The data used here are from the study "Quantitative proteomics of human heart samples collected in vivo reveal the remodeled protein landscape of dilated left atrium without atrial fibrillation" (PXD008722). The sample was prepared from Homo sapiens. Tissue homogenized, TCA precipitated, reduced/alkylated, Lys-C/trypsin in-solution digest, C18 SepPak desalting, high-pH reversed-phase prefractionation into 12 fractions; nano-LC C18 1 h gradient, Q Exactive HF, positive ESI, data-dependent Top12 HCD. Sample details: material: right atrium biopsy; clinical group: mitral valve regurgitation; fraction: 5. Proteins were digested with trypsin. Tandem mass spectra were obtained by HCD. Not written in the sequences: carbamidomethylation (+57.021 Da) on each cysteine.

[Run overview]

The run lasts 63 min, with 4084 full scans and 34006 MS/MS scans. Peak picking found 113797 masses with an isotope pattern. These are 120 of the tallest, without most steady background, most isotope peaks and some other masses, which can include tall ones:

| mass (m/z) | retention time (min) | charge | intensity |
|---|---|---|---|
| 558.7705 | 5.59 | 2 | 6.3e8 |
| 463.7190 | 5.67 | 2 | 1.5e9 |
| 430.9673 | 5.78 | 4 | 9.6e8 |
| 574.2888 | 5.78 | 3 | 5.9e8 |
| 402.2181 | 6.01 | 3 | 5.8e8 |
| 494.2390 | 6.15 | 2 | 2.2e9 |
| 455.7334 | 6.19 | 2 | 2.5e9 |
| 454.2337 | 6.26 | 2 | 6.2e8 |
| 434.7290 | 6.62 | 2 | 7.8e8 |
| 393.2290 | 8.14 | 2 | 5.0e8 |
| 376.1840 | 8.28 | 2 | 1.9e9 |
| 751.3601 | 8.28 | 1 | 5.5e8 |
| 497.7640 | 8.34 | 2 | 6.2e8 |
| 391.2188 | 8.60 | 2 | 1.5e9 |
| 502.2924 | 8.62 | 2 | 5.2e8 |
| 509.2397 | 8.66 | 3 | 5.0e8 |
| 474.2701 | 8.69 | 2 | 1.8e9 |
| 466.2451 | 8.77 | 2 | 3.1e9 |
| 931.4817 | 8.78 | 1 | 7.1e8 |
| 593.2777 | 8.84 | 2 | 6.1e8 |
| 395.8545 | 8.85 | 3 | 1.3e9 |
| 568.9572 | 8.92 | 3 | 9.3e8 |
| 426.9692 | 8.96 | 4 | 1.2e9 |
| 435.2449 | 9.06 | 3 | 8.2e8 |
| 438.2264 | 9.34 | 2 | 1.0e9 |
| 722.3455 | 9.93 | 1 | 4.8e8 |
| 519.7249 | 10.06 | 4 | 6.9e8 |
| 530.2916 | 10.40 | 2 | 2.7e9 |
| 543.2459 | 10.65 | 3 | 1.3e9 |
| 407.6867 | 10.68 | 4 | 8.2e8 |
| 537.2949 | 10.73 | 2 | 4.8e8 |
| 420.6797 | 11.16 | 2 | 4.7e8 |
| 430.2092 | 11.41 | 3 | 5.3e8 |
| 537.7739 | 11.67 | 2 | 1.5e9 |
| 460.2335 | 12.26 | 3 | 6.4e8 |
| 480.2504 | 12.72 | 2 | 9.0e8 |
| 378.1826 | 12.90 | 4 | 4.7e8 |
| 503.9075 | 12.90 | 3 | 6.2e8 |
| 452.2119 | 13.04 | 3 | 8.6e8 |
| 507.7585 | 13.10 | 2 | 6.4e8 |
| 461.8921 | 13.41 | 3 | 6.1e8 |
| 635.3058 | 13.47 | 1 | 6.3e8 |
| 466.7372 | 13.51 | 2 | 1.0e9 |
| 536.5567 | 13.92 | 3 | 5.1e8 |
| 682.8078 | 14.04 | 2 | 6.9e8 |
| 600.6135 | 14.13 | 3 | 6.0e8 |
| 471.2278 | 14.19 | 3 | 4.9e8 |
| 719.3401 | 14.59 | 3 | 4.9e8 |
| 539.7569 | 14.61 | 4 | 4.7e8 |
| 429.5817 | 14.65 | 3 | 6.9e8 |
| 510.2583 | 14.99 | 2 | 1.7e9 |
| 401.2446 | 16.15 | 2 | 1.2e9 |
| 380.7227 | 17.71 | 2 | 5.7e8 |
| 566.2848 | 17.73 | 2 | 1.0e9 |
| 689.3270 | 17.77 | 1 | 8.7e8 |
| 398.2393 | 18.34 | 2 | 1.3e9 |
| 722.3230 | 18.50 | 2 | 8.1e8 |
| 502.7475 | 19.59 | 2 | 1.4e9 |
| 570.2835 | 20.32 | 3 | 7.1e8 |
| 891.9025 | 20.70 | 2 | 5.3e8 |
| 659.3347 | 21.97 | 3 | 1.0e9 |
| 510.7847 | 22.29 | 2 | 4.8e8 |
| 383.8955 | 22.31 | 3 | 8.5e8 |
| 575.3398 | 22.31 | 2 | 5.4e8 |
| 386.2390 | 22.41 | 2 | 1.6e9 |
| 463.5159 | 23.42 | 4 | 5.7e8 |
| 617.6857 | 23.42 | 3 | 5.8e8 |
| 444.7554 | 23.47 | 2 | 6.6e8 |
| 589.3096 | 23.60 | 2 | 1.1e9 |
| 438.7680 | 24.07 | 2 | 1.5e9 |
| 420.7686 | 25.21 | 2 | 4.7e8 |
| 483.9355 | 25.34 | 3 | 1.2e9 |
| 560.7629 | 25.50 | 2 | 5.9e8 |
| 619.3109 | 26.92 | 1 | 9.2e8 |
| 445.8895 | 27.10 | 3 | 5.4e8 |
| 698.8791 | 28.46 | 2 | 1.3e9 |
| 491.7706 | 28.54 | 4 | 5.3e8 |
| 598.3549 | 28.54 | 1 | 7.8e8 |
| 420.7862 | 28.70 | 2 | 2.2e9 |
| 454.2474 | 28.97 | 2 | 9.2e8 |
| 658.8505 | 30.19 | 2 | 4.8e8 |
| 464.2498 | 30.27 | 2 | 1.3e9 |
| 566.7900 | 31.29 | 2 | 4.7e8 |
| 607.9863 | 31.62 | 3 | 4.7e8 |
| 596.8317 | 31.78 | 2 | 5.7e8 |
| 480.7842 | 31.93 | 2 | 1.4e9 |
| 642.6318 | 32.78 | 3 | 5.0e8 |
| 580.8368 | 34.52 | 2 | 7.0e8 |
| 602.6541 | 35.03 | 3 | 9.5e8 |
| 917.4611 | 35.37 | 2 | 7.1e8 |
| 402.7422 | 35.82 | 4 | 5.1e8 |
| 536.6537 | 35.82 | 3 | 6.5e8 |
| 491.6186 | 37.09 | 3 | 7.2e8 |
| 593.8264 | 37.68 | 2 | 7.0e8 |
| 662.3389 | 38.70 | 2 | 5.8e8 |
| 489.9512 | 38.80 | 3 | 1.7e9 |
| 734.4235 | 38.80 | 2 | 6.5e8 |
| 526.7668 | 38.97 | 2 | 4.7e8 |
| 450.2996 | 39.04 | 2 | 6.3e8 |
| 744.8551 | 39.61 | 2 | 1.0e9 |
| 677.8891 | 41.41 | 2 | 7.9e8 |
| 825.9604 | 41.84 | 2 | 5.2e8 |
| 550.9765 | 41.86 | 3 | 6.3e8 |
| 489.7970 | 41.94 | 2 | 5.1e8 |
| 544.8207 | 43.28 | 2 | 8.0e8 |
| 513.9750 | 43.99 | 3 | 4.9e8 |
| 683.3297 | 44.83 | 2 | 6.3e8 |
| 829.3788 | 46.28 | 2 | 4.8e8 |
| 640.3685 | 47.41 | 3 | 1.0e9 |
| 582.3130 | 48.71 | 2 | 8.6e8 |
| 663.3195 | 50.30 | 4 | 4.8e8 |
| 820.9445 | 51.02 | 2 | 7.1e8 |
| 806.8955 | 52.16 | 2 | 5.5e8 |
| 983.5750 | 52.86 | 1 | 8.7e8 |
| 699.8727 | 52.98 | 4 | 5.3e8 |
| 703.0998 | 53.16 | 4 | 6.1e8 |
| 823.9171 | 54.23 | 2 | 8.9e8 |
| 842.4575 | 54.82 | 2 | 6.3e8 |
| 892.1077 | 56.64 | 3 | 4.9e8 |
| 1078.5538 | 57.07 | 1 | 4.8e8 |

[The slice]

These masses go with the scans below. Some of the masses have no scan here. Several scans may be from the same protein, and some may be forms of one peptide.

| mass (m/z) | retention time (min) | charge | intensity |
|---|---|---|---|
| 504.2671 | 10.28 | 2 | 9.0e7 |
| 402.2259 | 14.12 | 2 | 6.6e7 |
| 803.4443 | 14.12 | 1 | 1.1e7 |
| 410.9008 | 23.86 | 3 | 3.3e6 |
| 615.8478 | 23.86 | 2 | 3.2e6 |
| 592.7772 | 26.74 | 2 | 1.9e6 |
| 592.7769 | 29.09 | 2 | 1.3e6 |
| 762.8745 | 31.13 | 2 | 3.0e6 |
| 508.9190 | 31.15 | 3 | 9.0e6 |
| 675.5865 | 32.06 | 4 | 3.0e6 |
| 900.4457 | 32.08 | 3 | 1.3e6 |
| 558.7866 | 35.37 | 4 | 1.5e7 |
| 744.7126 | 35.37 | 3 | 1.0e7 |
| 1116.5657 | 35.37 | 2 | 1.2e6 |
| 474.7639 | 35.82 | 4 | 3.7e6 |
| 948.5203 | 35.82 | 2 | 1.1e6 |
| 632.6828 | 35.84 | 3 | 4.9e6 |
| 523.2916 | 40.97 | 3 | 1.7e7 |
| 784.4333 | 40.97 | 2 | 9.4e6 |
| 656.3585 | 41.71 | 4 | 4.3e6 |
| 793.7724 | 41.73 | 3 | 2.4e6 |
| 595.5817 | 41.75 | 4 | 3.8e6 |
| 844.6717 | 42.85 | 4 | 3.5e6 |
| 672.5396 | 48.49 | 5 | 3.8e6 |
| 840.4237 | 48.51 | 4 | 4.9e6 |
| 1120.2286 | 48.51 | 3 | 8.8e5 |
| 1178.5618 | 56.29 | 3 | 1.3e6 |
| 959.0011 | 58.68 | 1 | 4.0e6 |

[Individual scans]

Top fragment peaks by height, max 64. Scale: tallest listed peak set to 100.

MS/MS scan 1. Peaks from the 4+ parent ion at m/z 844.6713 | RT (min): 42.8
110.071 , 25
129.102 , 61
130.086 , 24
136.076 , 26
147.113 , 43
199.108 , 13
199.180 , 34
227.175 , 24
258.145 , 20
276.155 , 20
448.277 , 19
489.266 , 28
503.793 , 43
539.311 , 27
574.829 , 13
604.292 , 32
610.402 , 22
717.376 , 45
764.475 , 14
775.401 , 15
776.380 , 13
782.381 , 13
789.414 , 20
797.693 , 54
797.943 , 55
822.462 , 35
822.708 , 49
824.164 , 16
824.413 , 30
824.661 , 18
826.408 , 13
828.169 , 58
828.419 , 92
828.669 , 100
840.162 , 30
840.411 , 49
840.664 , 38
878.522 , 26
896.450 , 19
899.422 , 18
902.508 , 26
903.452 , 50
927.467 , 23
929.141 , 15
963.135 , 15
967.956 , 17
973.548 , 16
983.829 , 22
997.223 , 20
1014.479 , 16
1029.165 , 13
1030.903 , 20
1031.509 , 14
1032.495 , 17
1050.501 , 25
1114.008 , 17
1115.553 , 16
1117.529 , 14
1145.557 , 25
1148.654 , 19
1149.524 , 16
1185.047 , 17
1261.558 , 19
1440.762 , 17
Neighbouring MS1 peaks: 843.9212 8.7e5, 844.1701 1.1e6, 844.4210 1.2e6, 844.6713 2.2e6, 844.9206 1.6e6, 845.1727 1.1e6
Peak assignments:
y1 +K 147.113
y2 +E 276.155
y4 +NV 489.266
y5 +D 604.292
y6 +I 717.376
y7 +W 903.452
y8 +Q 1031.509
y9 +N 1145.557
y14^2 899.422
y15^2 +H 967.956
y17^2 +YE 1114.008
y18^2 +A 1149.524
y19^2 +A 1185.047
b2 +IL 227.175
b5 +LRN 610.402
b7 +PG 764.475
b8 +N 878.522
b9^2 +Q 503.793
b10^2 +A 539.311
b11 +A 1148.654
b11^2 574.829
b13 +YE 1440.762
b14^2 +H 789.414
b16^2 +FE 927.467
b19^2 +TM[+15.9949]K 1115.553
y1-H2O 129.102
y1-NH3 130.086
y2-H2O 258.145
y8-NH3 1014.479
y18-CH4SO^2 1117.529
a2 199.180
prec-CH4SO^4 828.419
prec-NH3^4 840.162
H immonium 110.071
Y immonium 136.076
prec-CH4SO^4 M+1 828.669
prec-NH3^4 M+1 840.411
prec-NH3^4 M+2 840.664
Candidates, best first:
  ILLRNPGNQAAYEHFETM[+15.9949]KNQWIDNVEK picked at isotope +1 (99%)
Source protein: Vinculin (VCL, P18206)

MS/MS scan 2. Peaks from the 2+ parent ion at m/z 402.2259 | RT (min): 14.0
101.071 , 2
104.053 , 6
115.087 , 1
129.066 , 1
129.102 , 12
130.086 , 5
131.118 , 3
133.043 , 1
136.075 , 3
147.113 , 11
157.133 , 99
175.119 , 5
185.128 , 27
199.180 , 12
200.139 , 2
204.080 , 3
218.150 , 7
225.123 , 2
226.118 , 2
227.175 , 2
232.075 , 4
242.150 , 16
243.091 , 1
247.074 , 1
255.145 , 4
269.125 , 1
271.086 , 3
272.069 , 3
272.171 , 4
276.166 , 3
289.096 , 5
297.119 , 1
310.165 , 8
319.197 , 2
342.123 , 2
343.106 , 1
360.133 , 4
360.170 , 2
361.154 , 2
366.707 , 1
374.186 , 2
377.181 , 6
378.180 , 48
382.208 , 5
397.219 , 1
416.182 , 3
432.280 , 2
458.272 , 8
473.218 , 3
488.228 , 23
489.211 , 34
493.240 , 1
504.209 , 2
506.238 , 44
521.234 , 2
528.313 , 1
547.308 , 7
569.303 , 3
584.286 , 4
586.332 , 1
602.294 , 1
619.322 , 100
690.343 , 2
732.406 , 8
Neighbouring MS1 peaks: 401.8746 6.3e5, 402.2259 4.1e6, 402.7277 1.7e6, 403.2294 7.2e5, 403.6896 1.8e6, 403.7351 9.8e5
Peak assignments:
y1 +K 147.113
y2 +A 218.150
y3 +C 378.180
y4 +Q 506.238
y5 +I 619.322
y5^2 310.165
y6 +L 732.406
y6^2 366.707
b2 +AL 185.128
y1-H2O 129.102
y1-NH3 130.086
y2-H2O 200.139
y3-H2O 360.170
y3-NH3 361.154
y4-H2O 488.228
y4-NH3 489.211
y5-NH3 602.294
a2 157.133
internal-LI-CO 199.180
internal-CA-CO 204.080
internal-LI 227.175
internal-CA 232.075
internal-IQ 242.150
internal-QC 289.096
internal-QCA 360.133
internal-IQCA 473.218
Q immonium 101.071
C(cam) immonium 133.043
Candidates, best first:
  ALIQCAK (99%)
Source protein: Vinculin (VCL, P18206)

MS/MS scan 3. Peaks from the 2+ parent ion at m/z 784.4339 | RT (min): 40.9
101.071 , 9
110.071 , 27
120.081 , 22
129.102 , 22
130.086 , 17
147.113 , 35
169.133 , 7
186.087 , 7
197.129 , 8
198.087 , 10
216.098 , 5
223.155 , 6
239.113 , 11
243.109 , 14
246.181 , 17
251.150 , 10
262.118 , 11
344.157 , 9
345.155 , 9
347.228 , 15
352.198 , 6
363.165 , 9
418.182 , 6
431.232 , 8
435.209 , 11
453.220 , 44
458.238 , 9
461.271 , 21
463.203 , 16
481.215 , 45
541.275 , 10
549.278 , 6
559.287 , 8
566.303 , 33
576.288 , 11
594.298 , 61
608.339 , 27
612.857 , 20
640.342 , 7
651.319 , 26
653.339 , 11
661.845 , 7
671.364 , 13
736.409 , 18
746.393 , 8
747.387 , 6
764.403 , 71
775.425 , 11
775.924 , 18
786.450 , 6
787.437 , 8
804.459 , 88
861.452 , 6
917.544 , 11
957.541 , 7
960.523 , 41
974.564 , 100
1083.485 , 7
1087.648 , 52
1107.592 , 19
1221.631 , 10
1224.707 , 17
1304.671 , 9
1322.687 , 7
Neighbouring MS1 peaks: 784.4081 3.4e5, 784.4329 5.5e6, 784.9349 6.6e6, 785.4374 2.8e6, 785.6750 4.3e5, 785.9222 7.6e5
Peak assignments:
y1 +K 147.113
y2 +V 246.181
y3 +T 347.228
y4 +N 461.271
y5 +F 608.339
y7 +PV 804.459
y8 +L 917.544
y9 +G 974.564
y10 +L 1087.648
y11 +H 1224.707
y11^2 612.857
b3 +GGQ 243.109
b4 +T 344.157
b5 +H 481.215
b6 +L 594.298
b7 +G 651.319
b8 +L 764.403
b9 +P 861.452
b9^2 431.232
b10 +V 960.523
b11 +F 1107.592
b12 +N 1221.631
b13 +T 1322.687
b13^2 661.845
y1-H2O 129.102
y1-NH3 130.086
y7-H2O 786.450
y7-NH3 787.437
y9-NH3 957.541
b5-H2O 463.203
b6-H2O 576.288
b8-H2O 746.393
b13-H2O 1304.671
a5 453.220
a6 566.303
a8 736.409
prec-H2O^2 775.425
prec-NH3^2 775.924
internal-PV-CO 169.133
internal-GQ 186.087
internal-PV 197.129
internal-NT-H2O 198.087
internal-NT 216.098
internal-HL-CO 223.155
internal-TH 239.113
internal-HL 251.150
internal-FN 262.118
internal-FNT-H2O 345.155
internal-THL 352.198
internal-FNT 363.165
internal-PVFN 458.238
internal-PVFNT 559.287
Q immonium 101.071
H immonium 110.071
F immonium 120.081
Candidates, best first:
  GGQTHLGLPVFNTVK (99%)
Source protein: Succinate--CoA ligase [ADP/GDP-forming] subunit alpha, mitochondrial (SUCLG1, P53597)

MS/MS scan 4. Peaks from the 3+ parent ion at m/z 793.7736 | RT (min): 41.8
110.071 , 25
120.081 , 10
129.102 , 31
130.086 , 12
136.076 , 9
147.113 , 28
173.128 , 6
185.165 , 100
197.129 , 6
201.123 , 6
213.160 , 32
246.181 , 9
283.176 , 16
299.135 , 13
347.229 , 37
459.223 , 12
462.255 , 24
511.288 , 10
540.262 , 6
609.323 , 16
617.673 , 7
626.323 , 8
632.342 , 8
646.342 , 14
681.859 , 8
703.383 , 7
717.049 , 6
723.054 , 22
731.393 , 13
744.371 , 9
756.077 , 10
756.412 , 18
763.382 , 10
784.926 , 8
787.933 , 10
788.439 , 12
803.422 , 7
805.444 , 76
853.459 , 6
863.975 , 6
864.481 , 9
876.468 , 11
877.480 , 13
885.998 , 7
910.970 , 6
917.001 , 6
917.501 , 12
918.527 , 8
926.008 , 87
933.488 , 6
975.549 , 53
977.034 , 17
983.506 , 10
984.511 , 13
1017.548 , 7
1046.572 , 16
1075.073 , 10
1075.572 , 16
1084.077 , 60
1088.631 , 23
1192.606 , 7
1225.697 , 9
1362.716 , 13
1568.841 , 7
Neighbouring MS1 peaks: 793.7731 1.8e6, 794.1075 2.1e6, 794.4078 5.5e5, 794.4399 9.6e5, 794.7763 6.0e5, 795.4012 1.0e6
Against scan 3, the neutral mass is about 811.45 Da heavier. The peaks in common include scan 3's y1, y2 and y3.
Peak assignments:
y1 +K 147.113
y2 +V 246.181
y3 +T 347.229
y4 +N[+0.9840] 462.255
y5 +F 609.323
y7 +PV 805.444
y8 +L 918.527
y9 +G 975.549
y10 +L 1088.631
y11 +H 1225.697
y14^2 +GQT 756.412
y15 +G 1568.841
y15^2 784.926
y17^2 +GK 877.480
y18^2 +P 926.008
y22^2 1084.077
y22^3 723.054
y23^3 +V 756.077
b2 +LV 213.160
b14^2 646.342
b16^2 +LG 731.393
b17^2 +L 787.933
b19^2 +PV 885.998
y1-H2O 129.102
y1-NH3 130.086
y18-H2O^2 917.001
y18-NH3^2 917.501
y22-H2O^2 1075.073
y22-NH3^2 1075.572
b6-H2O 511.288
a2 185.165
internal-TV-CO 173.128
internal-PV 197.129
internal-TV 201.123
internal-PGK 283.176
internal-PVFN[+0.9840] 459.223
H immonium 110.071
F immonium 120.081
b17^2 M+1 788.439
Candidates, best first:
  LVGGTTPGKGGQTHLGLPVFN[+0.9840]TVK (99%)
Source protein: Succinate--CoA ligase [ADP/GDP-forming] subunit alpha, mitochondrial (SUCLG1, P53597)

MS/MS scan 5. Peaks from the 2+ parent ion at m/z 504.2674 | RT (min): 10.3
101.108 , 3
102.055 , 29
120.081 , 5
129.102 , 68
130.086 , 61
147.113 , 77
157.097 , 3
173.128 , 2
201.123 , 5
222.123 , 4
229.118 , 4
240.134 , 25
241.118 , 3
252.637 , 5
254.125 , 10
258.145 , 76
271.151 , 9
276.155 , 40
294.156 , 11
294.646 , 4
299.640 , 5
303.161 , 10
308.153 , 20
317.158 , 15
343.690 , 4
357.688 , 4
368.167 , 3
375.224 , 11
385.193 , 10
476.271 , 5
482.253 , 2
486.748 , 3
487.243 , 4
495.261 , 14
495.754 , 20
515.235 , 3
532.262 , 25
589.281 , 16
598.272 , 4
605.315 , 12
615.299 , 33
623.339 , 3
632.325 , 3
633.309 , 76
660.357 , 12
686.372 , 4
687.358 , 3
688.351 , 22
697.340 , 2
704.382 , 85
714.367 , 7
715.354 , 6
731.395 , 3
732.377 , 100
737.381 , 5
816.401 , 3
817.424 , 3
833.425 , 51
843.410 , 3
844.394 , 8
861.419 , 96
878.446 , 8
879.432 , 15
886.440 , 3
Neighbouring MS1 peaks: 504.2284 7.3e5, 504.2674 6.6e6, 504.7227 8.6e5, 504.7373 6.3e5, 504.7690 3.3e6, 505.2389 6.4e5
Peak assignments:
y1 +K 147.113
y2 +E 276.155
y3 +V 375.224
y4 +T 476.271
y5 +F 623.339
y6 +N 737.381
b2 +NR 271.151
b3 +N 385.193
b4 +F 532.262
b5 +T 633.309
b5^2 317.158
b6 +V 732.377
b7 +E 861.419
y1-H2O 129.102
y1-NH3 130.086
y2-H2O 258.145
b2-NH3 254.125
b3-NH3 368.167
b4-NH3 515.235
b5-H2O 615.299
b5-H2O^2 308.153
b6-H2O 714.367
b6-NH3 715.354
b6-H2O^2 357.688
b7-H2O 843.410
b7-NH3 844.394
a5 605.315
a6 704.382
a7 833.425
prec-H2O^2 495.261
prec-NH3^2 495.754
internal-TV-CO 173.128
internal-TV 201.123
internal-VE 229.118
K immonium 101.108
E immonium 102.055
F immonium 120.081
Candidates, best first:
  NRNFTVEK (99%)
Source protein: Vinculin (VCL, P18206)

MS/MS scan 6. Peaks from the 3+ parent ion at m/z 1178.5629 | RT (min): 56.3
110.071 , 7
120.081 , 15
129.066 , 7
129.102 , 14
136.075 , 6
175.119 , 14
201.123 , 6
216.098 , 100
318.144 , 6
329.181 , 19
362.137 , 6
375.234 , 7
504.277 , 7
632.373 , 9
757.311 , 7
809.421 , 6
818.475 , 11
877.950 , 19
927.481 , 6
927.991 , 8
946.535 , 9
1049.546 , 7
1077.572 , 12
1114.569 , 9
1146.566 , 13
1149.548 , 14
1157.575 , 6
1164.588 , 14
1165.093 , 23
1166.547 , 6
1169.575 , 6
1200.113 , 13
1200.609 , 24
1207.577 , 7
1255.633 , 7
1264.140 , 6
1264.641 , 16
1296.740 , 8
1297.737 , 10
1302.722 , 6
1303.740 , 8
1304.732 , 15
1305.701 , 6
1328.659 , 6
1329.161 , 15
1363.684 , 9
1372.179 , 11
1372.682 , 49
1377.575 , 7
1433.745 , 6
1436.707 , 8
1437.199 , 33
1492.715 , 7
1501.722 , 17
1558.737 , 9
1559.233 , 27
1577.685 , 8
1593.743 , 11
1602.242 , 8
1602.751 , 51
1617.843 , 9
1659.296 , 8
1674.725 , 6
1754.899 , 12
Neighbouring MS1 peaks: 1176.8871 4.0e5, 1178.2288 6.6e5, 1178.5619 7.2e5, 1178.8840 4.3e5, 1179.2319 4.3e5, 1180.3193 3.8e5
Peak assignments:
y1 +R 175.119
y3 +TV 375.234
y4 +E 504.277
y5 +K 632.373
y7 +SV 818.475
y8 +Q 946.535
y9 +M 1077.572
y14 1617.843
y14^2 809.421
y15 +H 1754.899
y15^2 877.950
y16^2 +V 927.481
y18^2 +ML 1049.546
y20^2 +TE 1164.588
y21^2 +A 1200.113
y22^2 +Q 1264.140
y23^2 +E 1328.659
y24^2 +S 1372.179
y25^2 +E 1436.707
y27^2 +DE 1558.737
y28^2 +S 1602.242
b2 +TN 216.098
b3 +I 329.181
y22-NH3^2 1255.633
y26-NH3^2 1492.715
y28-NH3^2 1593.743
internal-IS 201.123
internal-TEM 362.137
H immonium 110.071
y20^2 M+1 1165.093
y21^2 M+1 1200.609
y22^2 M+1 1264.641
y23^2 M+1 1329.161
y24^2 M+1 1372.682
y25^2 M+1 1437.199
y27^2 M+1 1559.233
y28^2 M+1 1602.751
Candidates, best first:
  TNISDEESEQATEMLVHNAQNLMQSVKETVR picked at isotope +2 (95%)
Source protein: Vinculin (VCL, P18206)

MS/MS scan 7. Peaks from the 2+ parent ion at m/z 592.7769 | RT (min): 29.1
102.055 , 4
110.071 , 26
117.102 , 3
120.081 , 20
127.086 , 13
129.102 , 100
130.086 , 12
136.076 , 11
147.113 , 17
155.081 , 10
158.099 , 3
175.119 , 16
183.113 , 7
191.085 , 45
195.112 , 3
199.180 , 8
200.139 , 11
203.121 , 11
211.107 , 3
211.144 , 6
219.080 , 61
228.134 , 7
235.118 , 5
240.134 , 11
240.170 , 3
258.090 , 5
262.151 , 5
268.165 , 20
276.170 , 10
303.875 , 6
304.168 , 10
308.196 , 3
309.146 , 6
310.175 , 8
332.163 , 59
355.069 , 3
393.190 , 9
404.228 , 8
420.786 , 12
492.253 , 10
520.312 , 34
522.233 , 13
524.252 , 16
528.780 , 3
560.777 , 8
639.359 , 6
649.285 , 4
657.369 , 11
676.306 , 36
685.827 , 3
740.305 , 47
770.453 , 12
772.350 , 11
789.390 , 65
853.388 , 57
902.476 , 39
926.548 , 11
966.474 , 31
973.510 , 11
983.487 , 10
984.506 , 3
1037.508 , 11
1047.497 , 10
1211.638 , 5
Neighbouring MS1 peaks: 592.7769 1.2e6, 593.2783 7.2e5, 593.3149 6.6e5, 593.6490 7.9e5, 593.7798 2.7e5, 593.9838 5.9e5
Peak assignments:
y1 +R 175.119
y2 +S 262.151
y3 +M 393.190
y4 +E 522.233
y6 +M[+15.9949]A 740.305
y7 +L 853.388
y8 +L 966.474
y9 +A 1037.508
b2 +M[+15.9949]A 219.080
b3 +L 332.163
y6-CH4SO 676.306
y7-CH4SO 789.390
y8-CH4SO 902.476
y9-CH4SO 973.510
b2-CH4SO 155.081
b3-CH4SO 268.165
a2 191.085
a3 304.168
prec-CH4SO^2 560.777
E immonium 102.055
Candidates, best first:
  M[+15.9949]ALLM[+15.9949]AEMSR (99%)
Source protein: Vinculin (VCL, P18206)
Likely co-fragmented peptide: FKQVSDM[+15.9949]GVIHPLYK/3 at m/z 593.32, with y1 147.113, b2 276.170, y2 310.175, b3 404.228, y4 520.312, y5 657.369, y6 770.453, y8 926.548

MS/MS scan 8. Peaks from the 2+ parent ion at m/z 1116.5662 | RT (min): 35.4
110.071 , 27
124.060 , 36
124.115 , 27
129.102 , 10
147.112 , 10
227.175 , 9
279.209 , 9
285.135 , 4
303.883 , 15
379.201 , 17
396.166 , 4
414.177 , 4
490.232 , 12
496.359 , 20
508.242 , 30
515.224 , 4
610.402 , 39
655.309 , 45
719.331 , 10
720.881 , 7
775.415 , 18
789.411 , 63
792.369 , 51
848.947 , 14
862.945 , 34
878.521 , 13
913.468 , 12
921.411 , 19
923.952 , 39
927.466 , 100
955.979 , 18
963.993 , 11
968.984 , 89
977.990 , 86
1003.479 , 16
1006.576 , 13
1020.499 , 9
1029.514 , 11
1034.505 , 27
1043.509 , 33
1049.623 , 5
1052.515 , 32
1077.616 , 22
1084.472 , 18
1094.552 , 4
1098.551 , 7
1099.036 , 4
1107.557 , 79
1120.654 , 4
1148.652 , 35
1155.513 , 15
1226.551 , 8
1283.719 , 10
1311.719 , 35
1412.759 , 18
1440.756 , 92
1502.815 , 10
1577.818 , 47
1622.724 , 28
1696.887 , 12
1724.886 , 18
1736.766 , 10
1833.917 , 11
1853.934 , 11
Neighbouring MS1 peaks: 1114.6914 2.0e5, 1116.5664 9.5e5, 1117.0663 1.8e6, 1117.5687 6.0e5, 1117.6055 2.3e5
Peak assignments:
y1 +K 147.112
y3 +TM 379.201
y4 +E 508.242
y5 +F 655.309
y6 +H 792.369
y7 +E 921.411
y8 +Y 1084.472
y9 +A 1155.513
y10 +A 1226.551
y14 1622.724
y15 +N 1736.766
y17^2 +LR 1003.479
b2 +IL 227.175
b4 +LR 496.359
b5 +N 610.402
b8 +PGN 878.521
b9 +Q 1006.576
b10 +A 1077.616
b11 +A 1148.652
b12 +Y 1311.719
b13 +E 1440.756
b13^2 720.881
b14 +H 1577.818
b14^2 789.411
b15 +F 1724.886
b15^2 862.945
b16 +E 1853.934
b16^2 927.466
b17^2 +T 977.990
b18^2 +M 1043.509
y1-H2O 129.102
y4-H2O 490.232
b17-H2O^2 968.984
b18-H2O^2 1034.505
a10 1049.623
a11 1120.654
a12 1283.719
a13 1412.759
a15 1696.887
prec-H2O^2 1107.557
internal-HF 285.135
internal-EHF-H2O 396.166
internal-EHF 414.177
internal-HFET 515.224
H immonium 110.071
Candidates, best first:
  ILLRNPGNQAAYEHFETMK (99%)
Source protein: Vinculin (VCL, P18206)

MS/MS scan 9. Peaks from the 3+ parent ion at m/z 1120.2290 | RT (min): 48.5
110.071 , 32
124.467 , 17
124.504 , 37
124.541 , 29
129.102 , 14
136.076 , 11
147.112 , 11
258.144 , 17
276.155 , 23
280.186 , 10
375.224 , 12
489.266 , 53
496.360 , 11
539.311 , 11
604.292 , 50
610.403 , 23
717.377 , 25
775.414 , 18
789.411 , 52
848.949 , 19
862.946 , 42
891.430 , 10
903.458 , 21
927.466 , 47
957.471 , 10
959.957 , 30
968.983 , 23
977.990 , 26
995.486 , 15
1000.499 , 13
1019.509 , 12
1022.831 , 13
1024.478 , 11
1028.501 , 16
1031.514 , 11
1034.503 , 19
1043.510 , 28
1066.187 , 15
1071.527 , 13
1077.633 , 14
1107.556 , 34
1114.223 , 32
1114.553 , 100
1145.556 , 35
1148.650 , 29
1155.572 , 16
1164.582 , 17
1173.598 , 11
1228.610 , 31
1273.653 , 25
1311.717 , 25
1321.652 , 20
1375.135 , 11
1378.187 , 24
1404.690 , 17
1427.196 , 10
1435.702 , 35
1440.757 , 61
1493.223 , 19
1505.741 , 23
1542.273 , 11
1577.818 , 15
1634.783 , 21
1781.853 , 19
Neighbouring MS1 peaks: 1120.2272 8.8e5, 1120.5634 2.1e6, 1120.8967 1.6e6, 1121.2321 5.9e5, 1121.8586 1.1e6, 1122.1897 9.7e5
Against scan 8, the neutral mass is about 1126.55 Da heavier. The peaks in common include scan 8's b13, b14, b14^2, b15^2, b16^2, b17^2, b18^2 and y1. Shifted by that mass: that scan's y3 to 1505.741 (y12 here), y4 to 1634.783 (y13 here), y5 to 1781.853 (y14 here).
Peak assignments:
y1 +K 147.112
y2 +E 276.155
y3 +V 375.224
y4 +N 489.266
y5 +D 604.292
y6 +I 717.377
y7 +W 903.458
y8 +Q 1031.514
y9 +N 1145.556
y10 +K 1273.653
y11 +M 1404.690
y12 +T 1505.741
y13 +E 1634.783
y14 +F 1781.853
y14^2 891.430
y15^2 +H 959.957
y16^2 +E 1024.478
y23^2 1375.135
b4 496.360
b5 +N 610.403
b10^2 539.311
b11 +A 1148.650
b12 +Y 1311.717
b13 +E 1440.757
b14 +H 1577.818
b14^2 789.411
b15^2 +F 862.946
b16^2 +E 927.466
b17^2 +T 977.990
b18^2 +M 1043.510
b19^2 +K 1107.556
b20^2 +N 1164.582
b21^2 +Q 1228.610
b22^2 +W 1321.652
b23^2 +I 1378.187
b24^2 +D 1435.702
y1-H2O 129.102
y2-H2O 258.144
b17-H2O^2 968.983
b18-H2O^2 1034.503
b20-H2O^2 1155.572
b24-NH3^2 1427.196
prec-H2O^3 1114.223
prec-NH3^3 1114.553
H immonium 110.071
Y immonium 136.076
Candidates, best first:
  ILLRNPGNQAAYEHFETMKNQWIDNVEK (99%)
Source protein: Vinculin (VCL, P18206)

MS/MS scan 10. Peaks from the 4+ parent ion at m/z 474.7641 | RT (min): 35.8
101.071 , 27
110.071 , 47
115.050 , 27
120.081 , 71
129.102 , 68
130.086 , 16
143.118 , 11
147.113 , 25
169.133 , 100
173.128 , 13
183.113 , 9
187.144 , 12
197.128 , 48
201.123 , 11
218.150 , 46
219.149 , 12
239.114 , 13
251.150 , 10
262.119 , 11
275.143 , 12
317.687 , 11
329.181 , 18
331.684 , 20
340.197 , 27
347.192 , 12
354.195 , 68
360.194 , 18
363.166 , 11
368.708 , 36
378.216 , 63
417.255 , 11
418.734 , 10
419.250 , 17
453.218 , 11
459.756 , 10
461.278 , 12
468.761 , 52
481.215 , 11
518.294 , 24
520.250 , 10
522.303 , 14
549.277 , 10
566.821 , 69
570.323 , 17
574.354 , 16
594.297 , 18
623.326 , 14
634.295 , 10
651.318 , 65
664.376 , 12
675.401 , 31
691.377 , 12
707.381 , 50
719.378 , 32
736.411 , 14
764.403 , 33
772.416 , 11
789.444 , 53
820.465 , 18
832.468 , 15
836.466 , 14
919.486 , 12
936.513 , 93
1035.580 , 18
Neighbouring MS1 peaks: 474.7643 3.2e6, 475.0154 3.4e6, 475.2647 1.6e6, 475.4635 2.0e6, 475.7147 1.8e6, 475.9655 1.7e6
Against scan 3, the neutral mass is about 328.17 Da heavier. Shared peaks include scan 3's b5, b6, b7, b8 and y1. Moved by the same mass: that scan's y2 to 574.354 (y5 here), y3 to 675.401 (y6 here), y4 to 789.444 (y7 here), y5 to 936.513 (y8 here).
Peak assignments:
y1 +K 147.113
y2 +A 218.150
y3 +E 347.192
y5 +VK 574.354
y6 +T 675.401
y7 +N 789.444
y8 +F 936.513
y8^2 468.761
y9 +V 1035.580
y9^2 518.294
y10^2 +P 566.821
y10^3 378.216
b2 +GG 115.050
b5 +QTH 481.215
b6 +L 594.297
b7 +G 651.318
b8 +L 764.403
y1-H2O 129.102
y1-NH3 130.086
y2-NH3 201.123
y3-H2O 329.181
y7-NH3 772.416
y8-NH3 919.486
y8-H2O^2 459.756
b7-NH3 634.295
a5 453.218
a7 623.326
a8 736.411
internal-PV-CO 169.133
internal-PV 197.128
internal-TH 239.114
internal-HL 251.150
internal-FN 262.119
internal-FNT 363.166
Q immonium 101.071
H immonium 110.071
F immonium 120.081
Candidates, best first:
  GGQTHLGLPVFNTVKEAK (99%)
Source protein: Succinate--CoA ligase [ADP/GDP-forming] subunit alpha, mitochondrial (SUCLG1, P53597)

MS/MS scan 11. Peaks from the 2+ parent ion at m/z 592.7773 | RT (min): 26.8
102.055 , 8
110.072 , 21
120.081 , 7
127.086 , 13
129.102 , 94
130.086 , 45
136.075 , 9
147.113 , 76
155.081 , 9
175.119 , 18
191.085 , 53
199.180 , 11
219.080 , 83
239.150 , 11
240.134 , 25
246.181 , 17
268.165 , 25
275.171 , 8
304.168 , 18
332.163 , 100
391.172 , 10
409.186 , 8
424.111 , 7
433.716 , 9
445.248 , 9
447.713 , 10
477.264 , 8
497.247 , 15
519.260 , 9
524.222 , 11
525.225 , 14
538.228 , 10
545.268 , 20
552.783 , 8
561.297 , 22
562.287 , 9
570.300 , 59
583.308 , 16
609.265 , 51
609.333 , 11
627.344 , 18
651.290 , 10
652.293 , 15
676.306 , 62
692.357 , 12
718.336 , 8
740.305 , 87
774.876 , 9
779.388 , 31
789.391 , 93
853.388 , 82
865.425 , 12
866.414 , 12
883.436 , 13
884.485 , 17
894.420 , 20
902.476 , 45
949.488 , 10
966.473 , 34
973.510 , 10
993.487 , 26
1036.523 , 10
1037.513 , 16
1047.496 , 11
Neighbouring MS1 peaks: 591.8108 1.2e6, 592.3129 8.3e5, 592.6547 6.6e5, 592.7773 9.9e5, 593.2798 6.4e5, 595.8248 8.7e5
Same precursor as scan 7, but 2 min earlier. A modification may sit on another residue here, which would move the fragments between the two sites. The peaks in common include scan 7's b2, b3, y1, y6, y7, y8 and y9.
Peak assignments:
y1 +R 175.119
y3 +M[+15.9949]S 409.186
y4 +E 538.228
y5 +A 609.265
y6 +M 740.305
y7 +L 853.388
y8 +L 966.473
y9 +A 1037.513
y9^2 519.260
b2 +M[+15.9949]A 219.080
b3 +L 332.163
b4 +L 445.248
y3-H2O 391.172
y5-CH4SO 545.268
y6-CH4SO 676.306
y7-CH4SO 789.391
y8-CH4SO 902.476
y9-CH4SO 973.510
b2-CH4SO 155.081
b3-CH4SO 268.165
a2 191.085
a3 304.168
E immonium 102.055
Candidates, best first:
  M[+15.9949]ALLMAEM[+15.9949]SR (99%)
Source protein: Vinculin (VCL, P18206)

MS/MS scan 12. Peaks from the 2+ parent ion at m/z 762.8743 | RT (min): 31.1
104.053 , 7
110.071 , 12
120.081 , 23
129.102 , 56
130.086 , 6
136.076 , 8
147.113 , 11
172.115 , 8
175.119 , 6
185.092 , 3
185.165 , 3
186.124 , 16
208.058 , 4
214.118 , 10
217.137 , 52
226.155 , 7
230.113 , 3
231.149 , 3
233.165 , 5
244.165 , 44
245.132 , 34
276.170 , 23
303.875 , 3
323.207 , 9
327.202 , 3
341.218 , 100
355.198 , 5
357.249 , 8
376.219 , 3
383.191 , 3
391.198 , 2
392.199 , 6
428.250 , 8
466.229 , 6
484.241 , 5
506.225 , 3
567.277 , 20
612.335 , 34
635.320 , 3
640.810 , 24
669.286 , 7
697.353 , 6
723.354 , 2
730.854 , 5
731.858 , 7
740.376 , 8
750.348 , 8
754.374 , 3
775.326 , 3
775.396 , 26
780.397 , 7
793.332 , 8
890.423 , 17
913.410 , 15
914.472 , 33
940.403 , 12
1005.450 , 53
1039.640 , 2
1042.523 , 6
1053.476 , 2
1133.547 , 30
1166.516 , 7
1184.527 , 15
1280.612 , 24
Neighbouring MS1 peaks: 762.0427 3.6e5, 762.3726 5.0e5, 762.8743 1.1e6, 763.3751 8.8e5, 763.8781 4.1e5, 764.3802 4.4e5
Peak assignments:
y1 +K 147.113
y2 +P 244.165
y3 +P 341.218
y4 +S 428.250
y6 +PS 612.335
y7 +Y 775.396
y8 +D 890.423
y9 +D 1005.450
y10 +K 1133.547
y10^2 567.277
y11 +F 1280.612
y11^2 640.810
y12^2 +L 697.353
b2 +ML 245.132
b3 +F 392.199
b5 +KD 635.320
b6 +D 750.348
b7 +Y 913.410
b10 +PSS 1184.527
y1-H2O 129.102
y1-NH3 130.086
y2-H2O 226.155
y3-H2O 323.207
b10-H2O 1166.516
a2 217.137
internal-PS 185.092
internal-FK 276.170
internal-FKD 391.198
internal-PSSPP 466.229
internal-FKDD 506.225
M immonium 104.053
F immonium 120.081
Y immonium 136.076
Candidates, best first:
  MLFKDDYPSSPPK (99%)
Source protein: SUMO-conjugating enzyme UBC9 (UBE2I, P63279)

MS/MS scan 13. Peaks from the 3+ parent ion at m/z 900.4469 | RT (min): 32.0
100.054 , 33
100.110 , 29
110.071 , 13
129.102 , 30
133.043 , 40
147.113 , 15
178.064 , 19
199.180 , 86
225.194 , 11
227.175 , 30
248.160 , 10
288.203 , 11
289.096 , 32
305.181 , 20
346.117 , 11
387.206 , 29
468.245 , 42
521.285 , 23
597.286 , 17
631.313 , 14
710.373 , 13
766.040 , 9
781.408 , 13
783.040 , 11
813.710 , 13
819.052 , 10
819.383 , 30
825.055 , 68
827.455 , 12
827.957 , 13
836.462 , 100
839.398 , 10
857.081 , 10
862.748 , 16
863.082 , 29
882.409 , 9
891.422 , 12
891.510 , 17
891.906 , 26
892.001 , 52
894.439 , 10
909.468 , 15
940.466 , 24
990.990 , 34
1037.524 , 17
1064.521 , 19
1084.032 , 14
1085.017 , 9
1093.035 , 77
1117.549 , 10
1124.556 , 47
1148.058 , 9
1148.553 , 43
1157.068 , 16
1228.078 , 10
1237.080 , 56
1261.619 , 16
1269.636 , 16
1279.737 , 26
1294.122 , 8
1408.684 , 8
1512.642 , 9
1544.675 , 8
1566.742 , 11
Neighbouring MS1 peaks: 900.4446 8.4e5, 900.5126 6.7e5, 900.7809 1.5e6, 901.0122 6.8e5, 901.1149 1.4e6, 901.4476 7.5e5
Peak assignments:
y1 +K 147.113
y2 +T 248.160
y3 +G 305.181
y4 +Y 468.245
y5 +E 597.286
y6 +L 710.373
y7 +A 781.408
y8 +Q 909.468
y9 +Q 1037.524
y10 +S 1124.556
y11 +H 1261.619
y11^2 631.313
y12 +F 1408.684
y14 +GT 1566.742
y17^2 +GKQ 940.466
y18^2 +T 990.990
y19^2 +F 1064.521
y20^2 +G 1093.035
y21^2 +Q 1157.068
y22^2 +C 1237.080
y22^3 825.055
y23^3 +I 862.748
b2 +II 227.175
b3 +C 387.206
y1-H2O 129.102
y15-NH3^2 839.398
y20-H2O^2 1084.032
y21-H2O^2 1148.058
y21-NH3^2 1148.553
y22-H2O^2 1228.078
a2 199.180
prec-H2O^3 894.439
internal-CQ 289.096
internal-CQG 346.117
H immonium 110.071
C(cam) immonium 133.043
y23^3 M+1 863.082
Candidates, best first:
  IICQGFTGKQGTFHSQQALEYGTK (99%)
Source protein: Succinate--CoA ligase [ADP/GDP-forming] subunit alpha, mitochondrial (SUCLG1, P53597)

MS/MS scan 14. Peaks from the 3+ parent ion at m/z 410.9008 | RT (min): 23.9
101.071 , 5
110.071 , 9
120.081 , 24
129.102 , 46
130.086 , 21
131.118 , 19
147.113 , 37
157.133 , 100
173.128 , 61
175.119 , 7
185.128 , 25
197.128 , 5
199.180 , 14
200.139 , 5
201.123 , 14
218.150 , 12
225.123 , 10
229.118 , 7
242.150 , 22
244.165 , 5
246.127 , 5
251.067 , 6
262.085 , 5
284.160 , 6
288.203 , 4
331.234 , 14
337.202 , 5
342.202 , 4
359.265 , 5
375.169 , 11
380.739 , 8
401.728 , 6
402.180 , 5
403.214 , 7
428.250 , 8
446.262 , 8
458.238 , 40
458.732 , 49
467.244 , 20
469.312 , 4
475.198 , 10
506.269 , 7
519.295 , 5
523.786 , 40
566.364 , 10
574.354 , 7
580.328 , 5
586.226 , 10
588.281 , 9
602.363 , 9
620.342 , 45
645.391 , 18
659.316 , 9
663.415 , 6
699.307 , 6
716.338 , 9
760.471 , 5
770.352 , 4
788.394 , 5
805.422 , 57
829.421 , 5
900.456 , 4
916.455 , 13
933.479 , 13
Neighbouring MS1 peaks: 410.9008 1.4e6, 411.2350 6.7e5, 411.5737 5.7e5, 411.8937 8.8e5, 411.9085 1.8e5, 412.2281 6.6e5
Relative to scan 2, the neutral mass is about 427.24 Da heavier. Shared peaks include that scan's b2, y1 and y2. Shifted by that mass, divided by the ion's charge: that scan's y3 to 805.422 (y7 here), y4 to 933.479 (y8 here), y5^2 to 523.786 (y9^2 here), y6^2 to 580.328 (y10^2 here).
Peak assignments:
y1 +K 147.113
y2 +A 218.150
y3 +I 331.234
y4 +D 446.262
y5 +K 574.354
y6 +A 645.391
y7 +C 805.422
y7^2 403.214
y8 +Q 933.479
y8^2 467.244
y9^2 +I 523.786
y10^2 +L 580.328
b2 +AL 185.128
b8 900.456
y1-H2O 129.102
y1-NH3 130.086
y2-H2O 200.139
y2-NH3 201.123
y4-H2O 428.250
y7-NH3 788.394
y8-NH3 916.455
y8-H2O^2 458.238
y8-NH3^2 458.732
a2 157.133
internal-DI 229.118
internal-IQ 242.150
internal-IQC 402.180
internal-CAKD 475.198
Q immonium 101.071
Candidates, best first:
  ALIQCAKDIAK (99%)
Source protein: Vinculin (VCL, P18206)

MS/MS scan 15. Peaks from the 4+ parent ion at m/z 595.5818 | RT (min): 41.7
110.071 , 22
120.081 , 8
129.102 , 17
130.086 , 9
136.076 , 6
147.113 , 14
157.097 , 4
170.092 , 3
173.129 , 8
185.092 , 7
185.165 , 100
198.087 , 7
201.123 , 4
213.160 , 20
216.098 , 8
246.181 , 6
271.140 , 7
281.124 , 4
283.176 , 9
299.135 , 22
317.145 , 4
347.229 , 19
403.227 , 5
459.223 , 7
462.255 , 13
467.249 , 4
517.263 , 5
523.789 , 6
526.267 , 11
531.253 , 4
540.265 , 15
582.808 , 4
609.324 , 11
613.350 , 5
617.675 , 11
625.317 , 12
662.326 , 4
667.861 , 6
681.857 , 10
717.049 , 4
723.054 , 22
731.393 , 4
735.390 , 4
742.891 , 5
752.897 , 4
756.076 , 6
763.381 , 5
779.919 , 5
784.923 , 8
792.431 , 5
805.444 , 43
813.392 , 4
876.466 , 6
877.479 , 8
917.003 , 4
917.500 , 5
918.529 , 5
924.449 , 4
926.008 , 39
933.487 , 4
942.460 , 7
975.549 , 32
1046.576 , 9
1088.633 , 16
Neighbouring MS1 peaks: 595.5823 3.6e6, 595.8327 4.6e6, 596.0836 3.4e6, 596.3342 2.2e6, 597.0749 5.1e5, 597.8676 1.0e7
The same neutral mass as scan 4, at another charge and at about the same time. Shared peaks include scan 4's y8, y9, y10, y15^2, y17^2, y18^2, y22^3 and y23^3.
Peak assignments:
y1 +K 147.113
y2 +V 246.181
y3 +T 347.229
y4 +N[+0.9840] 462.255
y5 +F 609.324
y7 +PV 805.444
y7^2 403.227
y8 +L 918.529
y9 +G 975.549
y10 +L 1088.633
y11^2 +H 613.350
y15^2 784.923
y17^2 +GK 877.479
y18^2 +P 926.008
y18^3 617.675
y22^3 723.054
y23^3 +V 756.076
b2 +LV 213.160
b16^2 731.393
y1-H2O 129.102
y1-NH3 130.086
y18-H2O^2 917.003
y18-NH3^2 917.500
a2 185.165
internal-VG 157.097
internal-TV-CO 173.129
internal-GGT-H2O 198.087
internal-TV 201.123
internal-GGT 216.098
internal-PGK 283.176
internal-GGTT 317.145
internal-PVFN[+0.9840] 459.223
H immonium 110.071
F immonium 120.081
Candidates, best first:
  LVGGTTPGKGGQTHLGLPVFN[+0.9840]TVK (99%)
Source protein: Succinate--CoA ligase [ADP/GDP-forming] subunit alpha, mitochondrial (SUCLG1, P53597)

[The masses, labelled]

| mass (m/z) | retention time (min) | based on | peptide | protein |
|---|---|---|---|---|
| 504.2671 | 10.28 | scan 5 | NRNFTVEK | VCL |
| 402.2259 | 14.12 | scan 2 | ALIQCAK | VCL |
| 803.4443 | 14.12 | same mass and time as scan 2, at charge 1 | ALIQCAK | VCL |
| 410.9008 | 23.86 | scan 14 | ALIQCAKDIAK | VCL |
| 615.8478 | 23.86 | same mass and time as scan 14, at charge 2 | ALIQCAKDIAK | VCL |
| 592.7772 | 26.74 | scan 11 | M[+15.9949]ALLMAEM[+15.9949]SR | VCL |
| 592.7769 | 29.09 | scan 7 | M[+15.9949]ALLM[+15.9949]AEMSR | VCL |
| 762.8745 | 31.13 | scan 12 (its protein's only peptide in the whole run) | MLFKDDYPSSPPK | UBE2I (rests on one peptide) |
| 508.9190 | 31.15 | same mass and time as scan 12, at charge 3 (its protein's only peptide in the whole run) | MLFKDDYPSSPPK | UBE2I (rests on one peptide) |
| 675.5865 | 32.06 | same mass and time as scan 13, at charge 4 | IICQGFTGKQGTFHSQQALEYGTK | SUCLG1 |
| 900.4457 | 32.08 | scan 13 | IICQGFTGKQGTFHSQQALEYGTK | SUCLG1 |
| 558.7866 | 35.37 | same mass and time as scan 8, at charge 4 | ILLRNPGNQAAYEHFETMK | VCL |
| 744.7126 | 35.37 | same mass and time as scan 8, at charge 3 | ILLRNPGNQAAYEHFETMK | VCL |
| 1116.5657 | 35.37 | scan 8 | ILLRNPGNQAAYEHFETMK | VCL |
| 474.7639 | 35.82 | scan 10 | GGQTHLGLPVFNTVKEAK | SUCLG1 |
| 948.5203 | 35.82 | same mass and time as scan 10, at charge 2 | GGQTHLGLPVFNTVKEAK | SUCLG1 |
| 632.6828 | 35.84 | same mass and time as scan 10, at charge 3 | GGQTHLGLPVFNTVKEAK | SUCLG1 |
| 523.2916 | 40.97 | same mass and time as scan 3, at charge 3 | GGQTHLGLPVFNTVK | SUCLG1 |
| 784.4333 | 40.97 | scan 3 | GGQTHLGLPVFNTVK | SUCLG1 |
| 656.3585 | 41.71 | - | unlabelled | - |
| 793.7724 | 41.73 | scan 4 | LVGGTTPGKGGQTHLGLPVFN[+0.9840]TVK | SUCLG1 |
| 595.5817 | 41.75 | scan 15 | LVGGTTPGKGGQTHLGLPVFN[+0.9840]TVK | SUCLG1 |
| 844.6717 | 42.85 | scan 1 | ILLRNPGNQAAYEHFETM[+15.9949]KNQWIDNVEK picked at isotope +1 | VCL |
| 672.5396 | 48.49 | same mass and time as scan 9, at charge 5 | ILLRNPGNQAAYEHFETMKNQWIDNVEK | VCL |
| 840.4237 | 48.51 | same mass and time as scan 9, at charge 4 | ILLRNPGNQAAYEHFETMKNQWIDNVEK | VCL |
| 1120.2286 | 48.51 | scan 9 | ILLRNPGNQAAYEHFETMKNQWIDNVEK | VCL |
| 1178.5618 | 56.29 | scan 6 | TNISDEESEQATEMLVHNAQNLMQSVKETVR picked at isotope +2 | VCL |
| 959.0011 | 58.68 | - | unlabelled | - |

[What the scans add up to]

- Scans 1, 2, 5, 6, 7, 8, 9, 11 and 14: 7 peptides of Vinculin (VCL, P18206). These scans cover residues 229-236, 681-708, 994-1003, 1014-1024 and 1077-1107 of its 1134 residues.
- Scans 3, 4, 10, 13 and 15: 4 peptides of Succinate--CoA ligase [ADP/GDP-forming] subunit alpha, mitochondrial (SUCLG1, P53597). These scans cover residues 58-108 of its 346 residues.